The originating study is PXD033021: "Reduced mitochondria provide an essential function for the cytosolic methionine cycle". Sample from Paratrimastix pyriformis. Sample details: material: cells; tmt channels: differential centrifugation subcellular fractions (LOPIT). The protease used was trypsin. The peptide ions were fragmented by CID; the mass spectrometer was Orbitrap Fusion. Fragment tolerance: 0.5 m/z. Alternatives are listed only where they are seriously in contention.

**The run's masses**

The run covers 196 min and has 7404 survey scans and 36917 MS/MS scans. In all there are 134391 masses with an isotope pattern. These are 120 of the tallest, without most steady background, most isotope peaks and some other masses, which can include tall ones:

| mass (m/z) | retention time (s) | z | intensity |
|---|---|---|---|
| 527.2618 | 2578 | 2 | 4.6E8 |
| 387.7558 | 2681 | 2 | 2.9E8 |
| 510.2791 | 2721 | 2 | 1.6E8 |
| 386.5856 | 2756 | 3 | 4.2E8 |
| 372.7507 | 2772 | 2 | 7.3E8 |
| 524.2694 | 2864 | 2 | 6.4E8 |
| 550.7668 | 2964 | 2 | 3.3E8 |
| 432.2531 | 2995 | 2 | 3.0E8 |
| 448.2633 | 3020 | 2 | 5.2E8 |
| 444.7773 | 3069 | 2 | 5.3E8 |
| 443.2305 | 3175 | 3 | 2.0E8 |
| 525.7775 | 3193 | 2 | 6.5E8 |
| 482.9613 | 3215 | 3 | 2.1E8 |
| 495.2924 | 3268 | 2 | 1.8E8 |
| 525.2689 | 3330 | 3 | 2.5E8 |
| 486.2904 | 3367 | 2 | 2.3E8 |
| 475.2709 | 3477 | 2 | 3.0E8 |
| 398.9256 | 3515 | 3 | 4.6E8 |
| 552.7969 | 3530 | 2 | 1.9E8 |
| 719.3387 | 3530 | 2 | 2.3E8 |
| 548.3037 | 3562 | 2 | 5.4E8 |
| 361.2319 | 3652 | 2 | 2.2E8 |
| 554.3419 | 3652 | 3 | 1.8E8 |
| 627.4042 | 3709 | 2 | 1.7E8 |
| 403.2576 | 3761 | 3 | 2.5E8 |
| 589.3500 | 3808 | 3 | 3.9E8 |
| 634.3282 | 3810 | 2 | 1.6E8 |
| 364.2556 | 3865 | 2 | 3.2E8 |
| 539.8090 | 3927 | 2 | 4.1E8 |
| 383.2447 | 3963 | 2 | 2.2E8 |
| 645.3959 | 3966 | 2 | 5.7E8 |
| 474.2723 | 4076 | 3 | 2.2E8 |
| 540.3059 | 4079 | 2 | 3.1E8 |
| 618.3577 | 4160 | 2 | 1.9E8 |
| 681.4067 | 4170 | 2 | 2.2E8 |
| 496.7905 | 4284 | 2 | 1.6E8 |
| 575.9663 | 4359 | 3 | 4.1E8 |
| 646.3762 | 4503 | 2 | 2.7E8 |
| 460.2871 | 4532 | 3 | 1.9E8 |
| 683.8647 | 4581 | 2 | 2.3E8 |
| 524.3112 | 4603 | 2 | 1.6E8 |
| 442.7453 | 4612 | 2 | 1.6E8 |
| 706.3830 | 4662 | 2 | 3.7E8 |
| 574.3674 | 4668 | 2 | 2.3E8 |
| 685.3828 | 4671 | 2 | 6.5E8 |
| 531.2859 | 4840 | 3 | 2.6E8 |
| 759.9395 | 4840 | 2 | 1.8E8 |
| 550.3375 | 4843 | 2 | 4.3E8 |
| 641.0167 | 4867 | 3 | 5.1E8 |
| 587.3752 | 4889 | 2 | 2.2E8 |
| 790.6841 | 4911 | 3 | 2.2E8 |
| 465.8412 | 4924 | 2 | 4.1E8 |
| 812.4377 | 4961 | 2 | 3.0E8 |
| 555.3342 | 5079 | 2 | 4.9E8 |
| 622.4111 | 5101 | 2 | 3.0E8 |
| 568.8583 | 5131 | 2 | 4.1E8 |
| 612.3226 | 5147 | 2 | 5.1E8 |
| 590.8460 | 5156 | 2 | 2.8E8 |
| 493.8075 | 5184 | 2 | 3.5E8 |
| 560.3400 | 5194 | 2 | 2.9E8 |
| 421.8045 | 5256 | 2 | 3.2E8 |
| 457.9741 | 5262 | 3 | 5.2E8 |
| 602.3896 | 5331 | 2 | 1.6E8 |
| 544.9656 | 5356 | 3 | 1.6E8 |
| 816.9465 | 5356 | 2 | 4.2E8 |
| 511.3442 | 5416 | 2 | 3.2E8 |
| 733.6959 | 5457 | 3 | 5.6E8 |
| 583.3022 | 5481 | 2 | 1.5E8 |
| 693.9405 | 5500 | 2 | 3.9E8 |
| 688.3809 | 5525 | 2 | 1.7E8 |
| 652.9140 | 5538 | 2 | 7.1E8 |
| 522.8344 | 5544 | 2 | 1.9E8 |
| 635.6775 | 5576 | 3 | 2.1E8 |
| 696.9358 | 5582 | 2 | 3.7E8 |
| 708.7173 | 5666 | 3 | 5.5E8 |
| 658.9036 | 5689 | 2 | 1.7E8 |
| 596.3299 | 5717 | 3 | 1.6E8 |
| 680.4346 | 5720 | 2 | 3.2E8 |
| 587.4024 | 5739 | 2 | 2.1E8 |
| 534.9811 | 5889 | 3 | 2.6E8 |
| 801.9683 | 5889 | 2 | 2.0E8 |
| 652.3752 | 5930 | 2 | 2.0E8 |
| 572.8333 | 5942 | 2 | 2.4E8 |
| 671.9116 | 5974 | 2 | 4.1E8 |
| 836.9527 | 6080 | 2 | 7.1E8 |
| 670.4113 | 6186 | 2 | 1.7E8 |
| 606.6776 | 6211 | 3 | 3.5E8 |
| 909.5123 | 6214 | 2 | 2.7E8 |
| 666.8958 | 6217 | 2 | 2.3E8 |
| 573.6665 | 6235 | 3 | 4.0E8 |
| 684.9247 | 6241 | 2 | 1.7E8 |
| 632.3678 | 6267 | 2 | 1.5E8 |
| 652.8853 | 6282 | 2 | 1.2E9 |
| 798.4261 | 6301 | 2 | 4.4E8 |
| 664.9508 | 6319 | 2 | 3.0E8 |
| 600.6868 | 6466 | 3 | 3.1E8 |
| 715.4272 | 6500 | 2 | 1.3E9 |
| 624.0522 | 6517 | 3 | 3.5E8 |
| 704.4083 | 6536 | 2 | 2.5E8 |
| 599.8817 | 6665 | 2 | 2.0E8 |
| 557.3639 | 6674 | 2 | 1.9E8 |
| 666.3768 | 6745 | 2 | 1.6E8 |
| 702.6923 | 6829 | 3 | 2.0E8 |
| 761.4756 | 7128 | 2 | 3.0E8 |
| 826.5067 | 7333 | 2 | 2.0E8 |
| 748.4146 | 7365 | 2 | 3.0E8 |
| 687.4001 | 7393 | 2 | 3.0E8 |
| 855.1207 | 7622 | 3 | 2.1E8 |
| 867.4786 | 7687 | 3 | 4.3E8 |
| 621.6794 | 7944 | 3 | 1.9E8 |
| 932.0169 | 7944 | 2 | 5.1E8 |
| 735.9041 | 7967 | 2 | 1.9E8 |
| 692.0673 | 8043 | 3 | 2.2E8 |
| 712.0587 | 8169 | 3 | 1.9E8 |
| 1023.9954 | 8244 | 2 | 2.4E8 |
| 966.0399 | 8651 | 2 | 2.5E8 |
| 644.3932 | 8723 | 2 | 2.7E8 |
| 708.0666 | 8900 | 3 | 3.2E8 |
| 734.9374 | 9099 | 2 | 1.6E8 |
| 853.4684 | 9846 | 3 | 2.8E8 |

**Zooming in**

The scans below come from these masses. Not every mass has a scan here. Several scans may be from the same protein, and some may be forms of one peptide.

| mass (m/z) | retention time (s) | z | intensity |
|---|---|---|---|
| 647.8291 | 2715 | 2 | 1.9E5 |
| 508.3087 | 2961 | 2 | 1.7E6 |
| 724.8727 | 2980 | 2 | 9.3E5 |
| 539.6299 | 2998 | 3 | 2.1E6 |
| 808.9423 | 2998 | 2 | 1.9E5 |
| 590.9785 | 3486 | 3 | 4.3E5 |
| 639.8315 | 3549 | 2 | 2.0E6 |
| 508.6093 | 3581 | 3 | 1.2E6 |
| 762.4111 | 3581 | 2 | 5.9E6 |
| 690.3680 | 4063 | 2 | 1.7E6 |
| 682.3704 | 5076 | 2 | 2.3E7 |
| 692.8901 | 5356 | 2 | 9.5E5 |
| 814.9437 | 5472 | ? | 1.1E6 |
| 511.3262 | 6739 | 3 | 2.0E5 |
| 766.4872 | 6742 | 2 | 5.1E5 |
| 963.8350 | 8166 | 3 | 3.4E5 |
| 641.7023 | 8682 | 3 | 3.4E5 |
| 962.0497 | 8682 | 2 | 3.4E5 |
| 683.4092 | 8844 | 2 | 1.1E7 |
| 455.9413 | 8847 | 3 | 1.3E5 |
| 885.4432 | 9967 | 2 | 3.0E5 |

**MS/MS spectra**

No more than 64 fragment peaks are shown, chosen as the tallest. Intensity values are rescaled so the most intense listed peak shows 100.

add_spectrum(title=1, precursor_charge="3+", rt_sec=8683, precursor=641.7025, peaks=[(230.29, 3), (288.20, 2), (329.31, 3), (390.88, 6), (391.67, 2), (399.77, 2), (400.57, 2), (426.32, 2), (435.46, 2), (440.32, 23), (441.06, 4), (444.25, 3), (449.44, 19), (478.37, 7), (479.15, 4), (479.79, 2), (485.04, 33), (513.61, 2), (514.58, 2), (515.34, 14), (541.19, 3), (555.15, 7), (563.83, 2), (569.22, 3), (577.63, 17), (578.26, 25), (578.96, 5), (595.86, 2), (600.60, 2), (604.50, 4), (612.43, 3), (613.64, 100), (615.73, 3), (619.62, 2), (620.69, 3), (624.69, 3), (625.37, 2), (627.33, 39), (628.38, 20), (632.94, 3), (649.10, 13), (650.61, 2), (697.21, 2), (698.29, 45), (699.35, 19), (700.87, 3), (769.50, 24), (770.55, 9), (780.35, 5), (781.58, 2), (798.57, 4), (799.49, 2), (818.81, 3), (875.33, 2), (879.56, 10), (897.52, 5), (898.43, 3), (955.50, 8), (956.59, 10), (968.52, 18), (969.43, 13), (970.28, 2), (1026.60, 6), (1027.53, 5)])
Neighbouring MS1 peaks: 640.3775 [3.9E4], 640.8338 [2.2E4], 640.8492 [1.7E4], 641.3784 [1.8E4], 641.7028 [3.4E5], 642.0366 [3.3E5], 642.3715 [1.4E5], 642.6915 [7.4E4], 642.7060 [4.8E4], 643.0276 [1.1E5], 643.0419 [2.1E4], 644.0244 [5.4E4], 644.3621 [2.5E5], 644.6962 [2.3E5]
Peak assignments:
288.20 y2
329.31 b1
444.25 b2
449.44 b7++
478.37 y8++
485.04 b8++
541.19 b3
578.26 b9++
613.64 b10++ or y11++
627.33 y5
628.38 y5 13C
649.10 b11++
698.29 y6
699.35 y6 13C
769.50 y7
770.55 y7 13C
879.56 b7-H2O
897.52 b7
898.43 b7 13C
955.50 y8
968.52 b8
969.43 b8 13C
1026.60 y9
Matches:
- (+229.16)-VDPVGTVAWAAPEILR [near certain, 99%]

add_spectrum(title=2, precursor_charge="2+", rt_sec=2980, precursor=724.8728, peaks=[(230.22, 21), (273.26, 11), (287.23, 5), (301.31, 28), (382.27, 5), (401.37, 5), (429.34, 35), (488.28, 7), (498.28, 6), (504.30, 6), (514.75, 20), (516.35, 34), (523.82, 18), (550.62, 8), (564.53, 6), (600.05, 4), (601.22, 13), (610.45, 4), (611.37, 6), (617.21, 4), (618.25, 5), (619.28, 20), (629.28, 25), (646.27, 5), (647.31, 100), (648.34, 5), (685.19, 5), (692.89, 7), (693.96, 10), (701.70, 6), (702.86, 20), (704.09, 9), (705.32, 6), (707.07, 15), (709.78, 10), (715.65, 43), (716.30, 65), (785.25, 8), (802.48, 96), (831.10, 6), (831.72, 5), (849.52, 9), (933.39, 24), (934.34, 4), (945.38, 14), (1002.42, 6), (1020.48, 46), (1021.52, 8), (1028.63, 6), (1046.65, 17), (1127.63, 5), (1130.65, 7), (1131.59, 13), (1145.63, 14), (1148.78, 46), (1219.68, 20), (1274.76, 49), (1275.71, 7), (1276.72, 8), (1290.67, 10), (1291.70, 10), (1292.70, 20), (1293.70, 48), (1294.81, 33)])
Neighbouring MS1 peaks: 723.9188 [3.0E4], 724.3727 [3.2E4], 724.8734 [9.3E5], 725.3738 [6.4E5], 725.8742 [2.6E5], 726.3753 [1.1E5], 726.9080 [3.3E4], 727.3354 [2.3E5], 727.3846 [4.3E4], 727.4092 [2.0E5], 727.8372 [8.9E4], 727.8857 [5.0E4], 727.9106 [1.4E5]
Peak assignments:
273.26 a1
287.23 y2-NH3
301.31 b1
401.37 a2
429.34 b2
488.28 a3
498.28 b3-H2O
504.30 y4
516.35 b3
601.22 y5-NH3
618.25 y5
619.28 a4
629.28 b4-H2O
647.31 b4
648.34 b4 13C
716.30 precursor-H2O++
802.48 y7
831.72 b6
933.39 y8
934.34 y8 13C
945.38 b7
1002.42 y9-H2O
1020.48 y9
1021.52 y9 13C
1028.63 b8-H2O
1046.65 b8
1127.63 b9-H2O
1130.65 y10-H2O
1131.59 y10-NH3
1145.63 b9
1148.78 y10
1274.76 b10
1275.71 b10 13C
Matches:
- (+229.16)-AQSMPSNTVER [near certain, 99%]

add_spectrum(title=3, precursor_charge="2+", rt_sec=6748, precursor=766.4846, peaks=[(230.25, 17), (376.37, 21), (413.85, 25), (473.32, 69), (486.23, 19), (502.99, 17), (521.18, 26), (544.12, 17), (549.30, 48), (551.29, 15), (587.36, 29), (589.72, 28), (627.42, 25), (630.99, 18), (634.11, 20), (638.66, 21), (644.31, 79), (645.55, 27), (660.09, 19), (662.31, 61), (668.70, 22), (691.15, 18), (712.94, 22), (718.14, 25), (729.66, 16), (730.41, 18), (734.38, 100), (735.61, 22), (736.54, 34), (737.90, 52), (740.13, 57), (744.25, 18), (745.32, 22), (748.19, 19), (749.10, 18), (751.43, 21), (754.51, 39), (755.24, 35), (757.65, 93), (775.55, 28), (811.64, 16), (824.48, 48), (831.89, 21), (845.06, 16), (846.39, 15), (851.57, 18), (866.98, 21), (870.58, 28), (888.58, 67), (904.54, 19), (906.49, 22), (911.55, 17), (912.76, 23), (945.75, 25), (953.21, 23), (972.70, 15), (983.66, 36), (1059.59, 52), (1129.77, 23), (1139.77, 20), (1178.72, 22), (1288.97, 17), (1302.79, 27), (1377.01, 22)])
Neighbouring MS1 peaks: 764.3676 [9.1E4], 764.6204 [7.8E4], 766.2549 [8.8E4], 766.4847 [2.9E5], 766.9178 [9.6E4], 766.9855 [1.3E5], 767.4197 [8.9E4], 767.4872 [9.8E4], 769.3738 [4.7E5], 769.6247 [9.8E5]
Peak assignments:
376.37 y1
473.32 y2
549.30 b3
587.36 y3
627.42 y4-NH3
644.31 y4
662.31 b4
757.65 precursor-H2O++
775.55 b5
870.58 y6
888.58 b6
983.66 y7
1059.59 b8
1139.77 y9
Matches:
- (+229.16)-YGVIILGNPK(+229.16) [near certain, 99%]

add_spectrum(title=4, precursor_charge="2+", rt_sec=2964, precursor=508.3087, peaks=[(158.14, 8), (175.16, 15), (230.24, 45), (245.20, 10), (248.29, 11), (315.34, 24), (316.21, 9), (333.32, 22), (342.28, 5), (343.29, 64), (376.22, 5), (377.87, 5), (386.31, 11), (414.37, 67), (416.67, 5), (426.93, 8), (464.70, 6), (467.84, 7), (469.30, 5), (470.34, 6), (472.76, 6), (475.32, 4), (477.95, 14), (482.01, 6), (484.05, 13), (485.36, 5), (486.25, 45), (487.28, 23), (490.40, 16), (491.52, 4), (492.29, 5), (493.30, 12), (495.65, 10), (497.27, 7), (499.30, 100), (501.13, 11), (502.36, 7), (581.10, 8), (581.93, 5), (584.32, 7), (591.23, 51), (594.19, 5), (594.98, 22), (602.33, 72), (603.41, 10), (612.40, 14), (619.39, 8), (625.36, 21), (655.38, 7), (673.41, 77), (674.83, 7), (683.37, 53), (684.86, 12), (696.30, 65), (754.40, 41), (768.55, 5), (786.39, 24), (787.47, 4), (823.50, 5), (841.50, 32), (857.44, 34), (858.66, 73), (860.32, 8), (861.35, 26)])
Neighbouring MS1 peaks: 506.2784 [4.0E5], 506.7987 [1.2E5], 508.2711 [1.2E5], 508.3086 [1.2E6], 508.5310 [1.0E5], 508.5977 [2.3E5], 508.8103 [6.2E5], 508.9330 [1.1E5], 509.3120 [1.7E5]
Peak assignments:
158.14 y1-NH3
175.16 y1
245.20 y2-NH3
315.34 a1
333.32 y3
343.29 b1
386.31 a2
414.37 b2
493.30 b3-H2O
499.30 precursor-H2O++
584.32 y6-H2O
602.33 y6
603.41 y6 13C
612.40 b4
655.38 y7-H2O
673.41 y7
683.37 b5
754.40 b6
823.50 b7-H2O
841.50 b7
Matches:
- (+229.16)-LAPTAASR [very likely, 90%]

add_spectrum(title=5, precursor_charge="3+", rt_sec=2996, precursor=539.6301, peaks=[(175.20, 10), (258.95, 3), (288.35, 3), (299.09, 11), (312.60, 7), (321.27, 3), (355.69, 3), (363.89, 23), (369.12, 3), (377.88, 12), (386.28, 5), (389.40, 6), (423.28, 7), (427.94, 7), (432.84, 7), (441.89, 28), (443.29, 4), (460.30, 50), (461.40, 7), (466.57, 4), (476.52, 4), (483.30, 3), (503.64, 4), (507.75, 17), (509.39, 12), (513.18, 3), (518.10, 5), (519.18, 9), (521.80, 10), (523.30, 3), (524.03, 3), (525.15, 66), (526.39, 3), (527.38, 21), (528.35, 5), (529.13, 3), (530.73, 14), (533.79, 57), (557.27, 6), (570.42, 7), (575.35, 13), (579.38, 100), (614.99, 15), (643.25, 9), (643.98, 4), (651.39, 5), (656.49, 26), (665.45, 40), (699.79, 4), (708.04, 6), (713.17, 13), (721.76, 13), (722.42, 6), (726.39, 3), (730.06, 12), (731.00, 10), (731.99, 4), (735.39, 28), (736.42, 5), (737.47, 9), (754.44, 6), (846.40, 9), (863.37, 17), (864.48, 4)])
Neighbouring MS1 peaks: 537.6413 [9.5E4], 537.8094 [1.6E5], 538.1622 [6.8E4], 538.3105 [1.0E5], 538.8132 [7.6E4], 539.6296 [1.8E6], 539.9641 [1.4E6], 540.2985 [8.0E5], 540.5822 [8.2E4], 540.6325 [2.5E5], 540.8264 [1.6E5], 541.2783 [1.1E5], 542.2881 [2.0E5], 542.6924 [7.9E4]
Peak assignments:
175.20 y1
321.27 b4++
377.88 b5++
386.28 b1
389.40 y3
441.89 b6++
460.30 y4
461.40 y4 13C
521.80 b7++
527.38 b3-NH3
528.35 b3-NH3 13C
533.79 precursor-H2O+++
575.35 y5
579.38 b8++
614.99 b9++
656.49 b10-H2O++
665.45 b10++
721.76 b11++
735.39 y6
737.47 b5-NH3
754.44 b5
846.40 y7-NH3
863.37 y7
864.48 y7 13C
Matches:
- (+229.16)-RGTPIQC(+57.02)DATIR [near certain, 99%]

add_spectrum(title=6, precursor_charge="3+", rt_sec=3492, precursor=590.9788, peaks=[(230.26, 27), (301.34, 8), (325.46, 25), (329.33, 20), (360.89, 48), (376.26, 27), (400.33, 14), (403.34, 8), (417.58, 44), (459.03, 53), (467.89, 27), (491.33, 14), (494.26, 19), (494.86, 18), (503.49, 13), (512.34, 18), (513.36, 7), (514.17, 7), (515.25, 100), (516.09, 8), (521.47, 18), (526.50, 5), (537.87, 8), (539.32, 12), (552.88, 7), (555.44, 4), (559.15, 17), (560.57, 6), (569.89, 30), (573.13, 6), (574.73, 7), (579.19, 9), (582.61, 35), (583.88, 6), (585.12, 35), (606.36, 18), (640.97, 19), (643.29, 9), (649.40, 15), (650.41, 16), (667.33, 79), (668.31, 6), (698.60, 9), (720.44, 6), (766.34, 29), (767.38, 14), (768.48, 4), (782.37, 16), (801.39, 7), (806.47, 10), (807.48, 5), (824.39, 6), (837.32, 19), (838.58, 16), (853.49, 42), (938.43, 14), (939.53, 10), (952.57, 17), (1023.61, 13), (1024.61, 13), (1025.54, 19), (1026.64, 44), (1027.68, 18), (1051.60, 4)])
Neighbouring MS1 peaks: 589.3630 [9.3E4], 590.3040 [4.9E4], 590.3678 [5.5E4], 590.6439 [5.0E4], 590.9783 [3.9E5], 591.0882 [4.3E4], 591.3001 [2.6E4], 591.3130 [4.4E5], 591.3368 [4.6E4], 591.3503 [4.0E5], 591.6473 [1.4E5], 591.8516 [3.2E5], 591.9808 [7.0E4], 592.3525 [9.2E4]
Peak assignments:
325.46 b4++
360.89 b5++
376.26 y1
417.58 b6++
459.03 b7-H2O++
467.89 b7++
491.33 y2
494.26 b3-H2O or b8-H2O++
503.49 b8++
512.34 b3
513.36 b3 13C
526.50 y7++
552.88 y8-H2O++
585.12 precursor-H2O+++
606.36 y3
640.97 b10++
649.40 b4
698.60 b11++
720.44 b5
766.34 y4
767.38 y4 13C
837.32 y5
938.43 y6
939.53 y6 13C
1051.60 y7
Matches:
- (+229.16)-NPAHALTAC(+57.02)DDK(+229.16) [near certain, 99%]

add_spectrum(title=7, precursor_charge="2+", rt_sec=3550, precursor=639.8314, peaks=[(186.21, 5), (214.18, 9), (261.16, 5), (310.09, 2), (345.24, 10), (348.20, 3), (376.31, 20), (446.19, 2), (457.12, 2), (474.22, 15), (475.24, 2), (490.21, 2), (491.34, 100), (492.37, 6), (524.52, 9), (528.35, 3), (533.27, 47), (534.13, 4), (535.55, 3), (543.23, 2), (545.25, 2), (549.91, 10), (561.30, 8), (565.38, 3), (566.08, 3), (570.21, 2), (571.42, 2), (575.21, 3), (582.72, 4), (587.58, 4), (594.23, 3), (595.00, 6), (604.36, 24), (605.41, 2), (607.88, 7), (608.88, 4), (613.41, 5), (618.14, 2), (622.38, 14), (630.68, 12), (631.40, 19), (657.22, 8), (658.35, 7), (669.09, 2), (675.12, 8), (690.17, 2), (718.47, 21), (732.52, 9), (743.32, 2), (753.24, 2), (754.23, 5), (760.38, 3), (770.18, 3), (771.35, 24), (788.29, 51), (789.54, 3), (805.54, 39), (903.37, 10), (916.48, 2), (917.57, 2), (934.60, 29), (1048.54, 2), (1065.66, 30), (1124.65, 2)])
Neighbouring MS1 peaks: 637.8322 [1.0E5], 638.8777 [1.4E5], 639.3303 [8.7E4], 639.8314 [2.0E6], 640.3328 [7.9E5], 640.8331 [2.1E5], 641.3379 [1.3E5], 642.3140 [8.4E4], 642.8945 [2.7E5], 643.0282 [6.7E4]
Peak assignments:
186.21 a2
214.18 b2
345.24 b3
376.31 y1
474.22 b4
475.24 b4 13C
491.34 y2
492.37 y2 13C
524.52 y7-H2O++
533.27 y7++
543.23 b5-H2O
561.30 b5
604.36 y3
605.41 y3 13C
630.68 precursor-H2O++
657.22 b6-H2O
718.47 y4
760.38 a7
771.35 b7-NH3
788.29 b7
805.54 y5
903.37 b8
917.57 y6-NH3
934.60 y6
1065.66 y7
Matches:
- NVMESNIDK(+229.16) [near certain, 99%]

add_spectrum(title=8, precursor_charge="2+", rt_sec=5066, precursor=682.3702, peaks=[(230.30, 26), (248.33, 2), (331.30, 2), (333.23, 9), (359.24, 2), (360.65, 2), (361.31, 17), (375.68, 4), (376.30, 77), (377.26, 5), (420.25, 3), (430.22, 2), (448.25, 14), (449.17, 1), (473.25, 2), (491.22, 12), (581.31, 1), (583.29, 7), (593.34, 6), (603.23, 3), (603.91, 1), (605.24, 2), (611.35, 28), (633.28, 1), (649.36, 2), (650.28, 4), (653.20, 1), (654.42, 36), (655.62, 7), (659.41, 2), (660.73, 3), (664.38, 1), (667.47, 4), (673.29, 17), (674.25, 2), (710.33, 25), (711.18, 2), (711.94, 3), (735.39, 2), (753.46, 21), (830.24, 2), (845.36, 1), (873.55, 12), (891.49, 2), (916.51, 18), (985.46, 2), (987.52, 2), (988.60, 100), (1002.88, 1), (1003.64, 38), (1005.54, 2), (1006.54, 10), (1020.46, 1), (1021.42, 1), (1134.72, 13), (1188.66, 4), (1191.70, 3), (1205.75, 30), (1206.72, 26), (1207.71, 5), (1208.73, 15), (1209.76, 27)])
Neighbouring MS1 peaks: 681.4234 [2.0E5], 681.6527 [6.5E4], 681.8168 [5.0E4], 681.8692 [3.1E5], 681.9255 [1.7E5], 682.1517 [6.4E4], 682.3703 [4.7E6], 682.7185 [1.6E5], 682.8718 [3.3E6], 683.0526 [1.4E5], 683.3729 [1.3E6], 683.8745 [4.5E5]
Peak assignments:
333.23 a1
359.24 y1-NH3
361.31 b1
376.30 y1
420.25 a2
448.25 b2
449.17 b2 13C
491.22 y2
583.29 a3
593.34 b3-H2O
611.35 b3
654.42 y3
673.29 precursor-H2O++
710.33 b4
711.18 b4 13C
753.46 y4
873.55 b5
916.51 y5
988.60 b6
1003.64 y6
Matches:
- (+229.16)-MSYVYDK(+229.16) [near certain, 99%]

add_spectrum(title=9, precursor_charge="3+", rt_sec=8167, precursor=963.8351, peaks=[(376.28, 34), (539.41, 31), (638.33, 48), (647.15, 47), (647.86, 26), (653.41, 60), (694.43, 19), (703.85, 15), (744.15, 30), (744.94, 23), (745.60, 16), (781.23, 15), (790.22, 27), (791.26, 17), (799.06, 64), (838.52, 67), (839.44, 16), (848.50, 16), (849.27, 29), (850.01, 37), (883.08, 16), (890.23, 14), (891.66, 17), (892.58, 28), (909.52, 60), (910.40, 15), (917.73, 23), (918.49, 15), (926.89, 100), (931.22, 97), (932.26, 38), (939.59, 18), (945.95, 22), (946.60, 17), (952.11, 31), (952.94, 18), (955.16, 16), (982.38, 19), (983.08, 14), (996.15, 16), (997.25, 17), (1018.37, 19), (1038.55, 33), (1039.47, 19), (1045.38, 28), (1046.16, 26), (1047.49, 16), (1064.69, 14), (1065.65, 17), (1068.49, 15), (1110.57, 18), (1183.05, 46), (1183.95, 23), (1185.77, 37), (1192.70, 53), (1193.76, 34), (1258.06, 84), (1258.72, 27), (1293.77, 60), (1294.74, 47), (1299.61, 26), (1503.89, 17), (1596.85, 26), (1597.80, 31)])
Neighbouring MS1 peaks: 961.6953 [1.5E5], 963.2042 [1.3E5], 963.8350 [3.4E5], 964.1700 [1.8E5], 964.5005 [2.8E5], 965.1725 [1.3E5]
Peak assignments:
376.28 y1
539.41 y2
653.41 y3
799.06 y12++
838.52 y5
839.44 y5 13C
892.58 b6
909.52 y6
910.40 y6 13C
917.73 b15-H2O++
926.89 b15++
955.16 y15-H2O++
1038.55 y7
1039.47 y7 13C
1064.69 b8
1185.77 y8
1192.70 b9
1193.76 b9 13C
1258.06 b21++
1293.77 b10
1294.74 b10 13C
1299.61 y9
1503.89 b12
1596.85 y12
1597.80 y12 13C
Matches:
- (+229.16)-VMPFSTATQTPLSNFEAGQNYK(+229.16) [near certain, 99%]

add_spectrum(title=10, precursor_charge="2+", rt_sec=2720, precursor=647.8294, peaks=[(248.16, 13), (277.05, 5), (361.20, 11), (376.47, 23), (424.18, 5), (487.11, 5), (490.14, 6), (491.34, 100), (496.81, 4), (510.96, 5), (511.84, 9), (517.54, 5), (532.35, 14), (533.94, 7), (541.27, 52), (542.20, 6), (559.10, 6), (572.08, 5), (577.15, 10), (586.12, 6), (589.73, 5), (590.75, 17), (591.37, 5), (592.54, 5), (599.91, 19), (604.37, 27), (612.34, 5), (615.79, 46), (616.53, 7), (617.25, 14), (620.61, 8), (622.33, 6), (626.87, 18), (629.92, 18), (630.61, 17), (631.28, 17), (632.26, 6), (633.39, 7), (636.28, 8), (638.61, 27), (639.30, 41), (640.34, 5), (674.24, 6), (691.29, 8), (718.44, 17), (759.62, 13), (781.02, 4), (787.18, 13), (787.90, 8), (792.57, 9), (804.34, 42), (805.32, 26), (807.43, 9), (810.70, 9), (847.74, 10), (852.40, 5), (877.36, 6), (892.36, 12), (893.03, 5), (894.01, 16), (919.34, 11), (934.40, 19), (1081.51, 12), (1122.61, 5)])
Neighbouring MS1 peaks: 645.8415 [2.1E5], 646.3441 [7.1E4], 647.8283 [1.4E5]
Relative to scan 7, this peptide measures about 16.00 Da heavier. The peaks in common include scan 7's y2, y3, y4 and y6. Moved by the same mass: scan 7's b3 to 361.20, b4 to 490.14, b5 to 577.15, b7 to 804.34, b8 to 919.34.
Peak assignments:
361.20 b3
490.14 b4
491.34 y2
541.27 y7++
577.15 b5
590.75 y8++
604.37 y3
639.30 precursor-H2O++
674.24 b6-NH3
691.29 b6
718.44 y4
804.34 b7
805.32 b7 13C
919.34 b8
934.40 y6
1081.51 y7
Matches:
- NVM(+15.99)ESNIDK(+229.16) [near certain, 99%]

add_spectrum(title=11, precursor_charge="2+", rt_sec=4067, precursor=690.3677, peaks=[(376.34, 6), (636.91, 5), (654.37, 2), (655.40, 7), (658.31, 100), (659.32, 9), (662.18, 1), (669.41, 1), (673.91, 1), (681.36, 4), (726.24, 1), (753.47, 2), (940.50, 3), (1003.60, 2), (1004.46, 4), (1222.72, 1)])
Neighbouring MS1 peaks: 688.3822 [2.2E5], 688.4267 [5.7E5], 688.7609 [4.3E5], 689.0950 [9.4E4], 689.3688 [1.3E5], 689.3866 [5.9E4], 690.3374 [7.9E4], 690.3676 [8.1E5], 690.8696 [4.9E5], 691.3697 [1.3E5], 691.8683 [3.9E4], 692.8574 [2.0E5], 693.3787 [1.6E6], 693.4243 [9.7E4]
Against scan 8, this peptide measures about 16.00 Da heavier. Recurring here: scan 8's y1, y3, y4 and y6. Shifted by that mass: scan 8's b6 to 1004.46.
Peak assignments:
376.34 y1
654.37 y3
681.36 precursor-H2O++
753.47 y4
1003.60 y6
1004.46 b6
Matches:
- (+229.16)-M(+15.99)SYVYDK(+229.16) [very likely, 90%]

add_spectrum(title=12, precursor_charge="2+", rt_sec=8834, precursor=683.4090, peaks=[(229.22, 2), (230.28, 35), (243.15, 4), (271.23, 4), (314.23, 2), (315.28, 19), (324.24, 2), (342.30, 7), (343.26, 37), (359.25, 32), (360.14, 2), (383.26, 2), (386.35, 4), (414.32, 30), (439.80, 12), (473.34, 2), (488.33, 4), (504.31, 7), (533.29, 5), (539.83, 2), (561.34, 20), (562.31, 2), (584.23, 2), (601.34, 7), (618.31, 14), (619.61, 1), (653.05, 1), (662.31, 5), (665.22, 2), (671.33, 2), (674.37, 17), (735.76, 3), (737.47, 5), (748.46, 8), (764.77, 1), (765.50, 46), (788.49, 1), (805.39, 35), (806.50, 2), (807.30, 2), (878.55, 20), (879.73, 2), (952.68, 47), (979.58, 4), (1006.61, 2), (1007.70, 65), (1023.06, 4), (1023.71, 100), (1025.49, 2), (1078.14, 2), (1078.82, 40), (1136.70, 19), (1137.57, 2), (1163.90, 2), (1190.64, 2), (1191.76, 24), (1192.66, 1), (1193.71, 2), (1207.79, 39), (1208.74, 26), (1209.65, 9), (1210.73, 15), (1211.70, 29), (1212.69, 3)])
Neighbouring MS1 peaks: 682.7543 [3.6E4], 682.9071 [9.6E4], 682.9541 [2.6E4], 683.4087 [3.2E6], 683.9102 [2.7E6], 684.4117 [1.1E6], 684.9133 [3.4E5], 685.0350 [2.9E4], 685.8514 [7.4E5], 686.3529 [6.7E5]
Peak assignments:
271.23 y2-NH3
315.28 a1
342.30 y3-NH3
343.26 b1
359.25 y3
360.14 y3 13C
386.35 a2
414.32 b2
488.33 y4
533.29 a3
561.34 b3
562.31 b3 13C
601.34 y5
618.31 b4
674.37 precursor-H2O++
737.47 a5
748.46 y6
765.50 b5
805.39 y7
806.50 y7 13C
878.55 b6
879.73 b6 13C
952.68 y8
979.58 a7
1006.61 y9-NH3
1007.70 b7
1023.71 y9
1078.82 b8
1191.76 b9
1192.66 b9 13C
Matches:
- (+229.16)-IAFGFLEAIR [near certain, 99%]

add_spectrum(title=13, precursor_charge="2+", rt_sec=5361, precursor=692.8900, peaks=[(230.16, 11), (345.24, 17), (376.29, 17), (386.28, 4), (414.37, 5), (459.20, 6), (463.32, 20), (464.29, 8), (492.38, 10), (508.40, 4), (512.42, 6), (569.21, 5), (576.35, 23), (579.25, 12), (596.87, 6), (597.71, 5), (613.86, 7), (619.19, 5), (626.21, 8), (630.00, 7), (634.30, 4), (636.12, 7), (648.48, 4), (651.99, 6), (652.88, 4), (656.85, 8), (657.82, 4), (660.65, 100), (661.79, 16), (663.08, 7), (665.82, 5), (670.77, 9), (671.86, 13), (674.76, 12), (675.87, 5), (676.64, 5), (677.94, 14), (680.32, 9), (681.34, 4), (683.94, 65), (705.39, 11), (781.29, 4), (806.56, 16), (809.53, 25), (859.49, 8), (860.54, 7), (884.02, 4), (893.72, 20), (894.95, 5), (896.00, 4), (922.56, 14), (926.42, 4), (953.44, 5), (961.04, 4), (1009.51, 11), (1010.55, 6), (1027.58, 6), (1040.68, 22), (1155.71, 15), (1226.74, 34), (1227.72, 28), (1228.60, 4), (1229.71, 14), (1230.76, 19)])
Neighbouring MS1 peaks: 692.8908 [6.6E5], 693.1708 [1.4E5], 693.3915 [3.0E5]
Peak assignments:
345.24 b1
376.29 y1
463.32 y2
492.38 b2
576.35 y3
579.25 b3
680.32 b4
681.34 b4 13C
683.94 precursor-H2O++
705.39 y4
806.56 y5
809.53 b5
893.72 y6
922.56 b6
1009.51 b7
1010.55 b7 13C
1040.68 y7
Matches:
- (+229.16)-DFSTELSK(+229.16) [near certain, 99%]

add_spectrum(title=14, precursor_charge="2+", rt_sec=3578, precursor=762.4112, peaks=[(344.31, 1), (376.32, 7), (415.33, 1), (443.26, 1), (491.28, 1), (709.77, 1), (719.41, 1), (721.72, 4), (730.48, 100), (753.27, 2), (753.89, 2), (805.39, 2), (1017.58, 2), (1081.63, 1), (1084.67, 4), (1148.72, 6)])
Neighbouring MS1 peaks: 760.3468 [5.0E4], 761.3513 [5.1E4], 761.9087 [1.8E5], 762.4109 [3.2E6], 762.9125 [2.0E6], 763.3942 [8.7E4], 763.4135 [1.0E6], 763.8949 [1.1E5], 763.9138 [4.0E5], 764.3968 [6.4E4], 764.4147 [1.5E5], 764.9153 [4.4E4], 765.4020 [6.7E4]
Compared with scan 10, this peptide measures about 229.16 Da heavier. The peaks in common include that scan's y2. Shifted by that mass: scan 10's b4 to 719.41, b8 to 1148.72.
Peak assignments:
344.31 b1
376.32 y1
415.33 a2
491.28 y2
719.41 b4
753.27 precursor-H2O++
1148.72 b8
Matches:
- (+229.16)-NVM(+15.99)ESNIDK(+229.16) [very likely, 90%]

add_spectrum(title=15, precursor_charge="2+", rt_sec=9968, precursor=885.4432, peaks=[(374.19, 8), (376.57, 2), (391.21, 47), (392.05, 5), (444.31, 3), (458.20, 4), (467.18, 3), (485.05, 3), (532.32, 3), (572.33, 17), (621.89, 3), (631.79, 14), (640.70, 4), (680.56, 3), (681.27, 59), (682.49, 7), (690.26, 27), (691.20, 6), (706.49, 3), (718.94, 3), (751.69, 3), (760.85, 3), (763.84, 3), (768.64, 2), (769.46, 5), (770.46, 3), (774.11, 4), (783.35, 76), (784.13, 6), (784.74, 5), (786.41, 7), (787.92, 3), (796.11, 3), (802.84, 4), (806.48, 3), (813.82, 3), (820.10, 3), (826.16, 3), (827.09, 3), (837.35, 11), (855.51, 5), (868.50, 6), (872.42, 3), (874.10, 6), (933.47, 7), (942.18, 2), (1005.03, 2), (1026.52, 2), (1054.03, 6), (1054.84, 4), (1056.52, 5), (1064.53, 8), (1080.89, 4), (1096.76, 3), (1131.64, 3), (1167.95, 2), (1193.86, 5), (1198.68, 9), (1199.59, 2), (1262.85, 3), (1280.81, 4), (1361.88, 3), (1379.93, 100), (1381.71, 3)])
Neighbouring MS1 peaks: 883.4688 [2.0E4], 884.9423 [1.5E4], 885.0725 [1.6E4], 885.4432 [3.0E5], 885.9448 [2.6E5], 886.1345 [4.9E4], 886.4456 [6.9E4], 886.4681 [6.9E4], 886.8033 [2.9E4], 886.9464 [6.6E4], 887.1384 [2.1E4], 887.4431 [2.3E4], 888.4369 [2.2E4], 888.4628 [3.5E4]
Peak assignments:
374.19 y2-NH3
391.21 y2
392.05 y2 13C
444.31 b2
572.33 b3
706.49 y5
837.35 y6
933.47 b6
1064.53 b7
1198.68 y9
1199.59 y9 13C
1280.81 b9
1379.93 b10
Matches:
- (+229.16)-TLQPTYMESVWW [near certain, 99%]

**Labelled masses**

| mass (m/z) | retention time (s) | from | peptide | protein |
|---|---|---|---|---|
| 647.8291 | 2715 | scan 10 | NVM(+15.99)ESNIDK(+229.16) | Vesicle-associated membrane protein 7B (A0ABQ8UK34) |
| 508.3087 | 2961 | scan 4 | (+229.16)-LAPTAASR | 77 kDa echinoderm microtubule-associated protein (A0ABQ8UN04) |
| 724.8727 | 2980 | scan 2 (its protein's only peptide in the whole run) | (+229.16)-AQSMPSNTVER | Transcription initiation factor TFIID subunit 12 (A0ABQ8UBR0) (rests on one peptide) |
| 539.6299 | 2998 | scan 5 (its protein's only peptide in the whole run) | (+229.16)-RGTPIQC(+57.02)DATIR | Stromal cell-derived factor 2 (A0ABQ8UPZ2) (rests on one peptide) |
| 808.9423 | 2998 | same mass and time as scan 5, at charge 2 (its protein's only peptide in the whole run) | (+229.16)-RGTPIQC(+57.02)DATIR | Stromal cell-derived factor 2 (A0ABQ8UPZ2) (rests on one peptide) |
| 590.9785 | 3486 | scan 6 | (+229.16)-NPAHALTAC(+57.02)DDK(+229.16) | 77 kDa echinoderm microtubule-associated protein (A0ABQ8UN04) |
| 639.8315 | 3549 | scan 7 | NVMESNIDK(+229.16) | Vesicle-associated membrane protein 7B (A0ABQ8UK34) |
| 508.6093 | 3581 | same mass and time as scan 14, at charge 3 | (+229.16)-NVM(+15.99)ESNIDK(+229.16) | Vesicle-associated membrane protein 7B (A0ABQ8UK34) |
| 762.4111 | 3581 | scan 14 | (+229.16)-NVM(+15.99)ESNIDK(+229.16) | Vesicle-associated membrane protein 7B (A0ABQ8UK34) |
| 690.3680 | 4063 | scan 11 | (+229.16)-M(+15.99)SYVYDK(+229.16) | Vesicle-associated membrane protein 7B (A0ABQ8UK34) |
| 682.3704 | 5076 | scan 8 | (+229.16)-MSYVYDK(+229.16) | Vesicle-associated membrane protein 7B (A0ABQ8UK34) |
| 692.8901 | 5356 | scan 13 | (+229.16)-DFSTELSK(+229.16) | Vesicle-associated membrane protein 7B (A0ABQ8UK34) |
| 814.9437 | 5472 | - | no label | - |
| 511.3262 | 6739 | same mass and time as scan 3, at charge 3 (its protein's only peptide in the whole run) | (+229.16)-YGVIILGNPK(+229.16) | Regulator of nonsense transcripts 1 (A0ABQ8UEK4) (rests on one peptide) |
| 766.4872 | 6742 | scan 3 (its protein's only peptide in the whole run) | (+229.16)-YGVIILGNPK(+229.16) | Regulator of nonsense transcripts 1 (A0ABQ8UEK4) (rests on one peptide) |
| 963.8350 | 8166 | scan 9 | (+229.16)-VMPFSTATQTPLSNFEAGQNYK(+229.16) | isoleucine--tRNA ligase (A0ABQ8UWE3) |
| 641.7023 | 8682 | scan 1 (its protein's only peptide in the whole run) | (+229.16)-VDPVGTVAWAAPEILR | Mitogen-activated protein kinase (A0ABQ8UPU1) (rests on one peptide) |
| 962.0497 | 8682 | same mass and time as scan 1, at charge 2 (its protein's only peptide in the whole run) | (+229.16)-VDPVGTVAWAAPEILR | Mitogen-activated protein kinase (A0ABQ8UPU1) (rests on one peptide) |
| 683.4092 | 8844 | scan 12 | (+229.16)-IAFGFLEAIR | Vesicle-associated membrane protein 7B (A0ABQ8UK34) |
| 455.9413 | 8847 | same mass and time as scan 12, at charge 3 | (+229.16)-IAFGFLEAIR | Vesicle-associated membrane protein 7B (A0ABQ8UK34) |
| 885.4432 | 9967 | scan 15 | (+229.16)-TLQPTYMESVWW | isoleucine--tRNA ligase (A0ABQ8UWE3) |

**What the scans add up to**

- Scans 4 and 6: 2 peptides of 77 kDa echinoderm microtubule-associated protein (PAPYR_3190, A0ABQ8UN04). These scans cover residues 335-342 and 404-415 of its 637 residues.
- Scans 7, 8, 10, 11, 12, 13 and 14: 4 peptides of Vesicle-associated membrane protein 7B (PAPYR_5991, A0ABQ8UK34). These scans cover residues 43-49, 74-83, 104-111 and 137-145 of its 219 residues.
- Scans 9 and 15: 2 peptides of isoleucine--tRNA ligase (PAPYR_809, A0ABQ8UWE3). These scans cover residues 153-164 and 181-202 of its 1092 residues.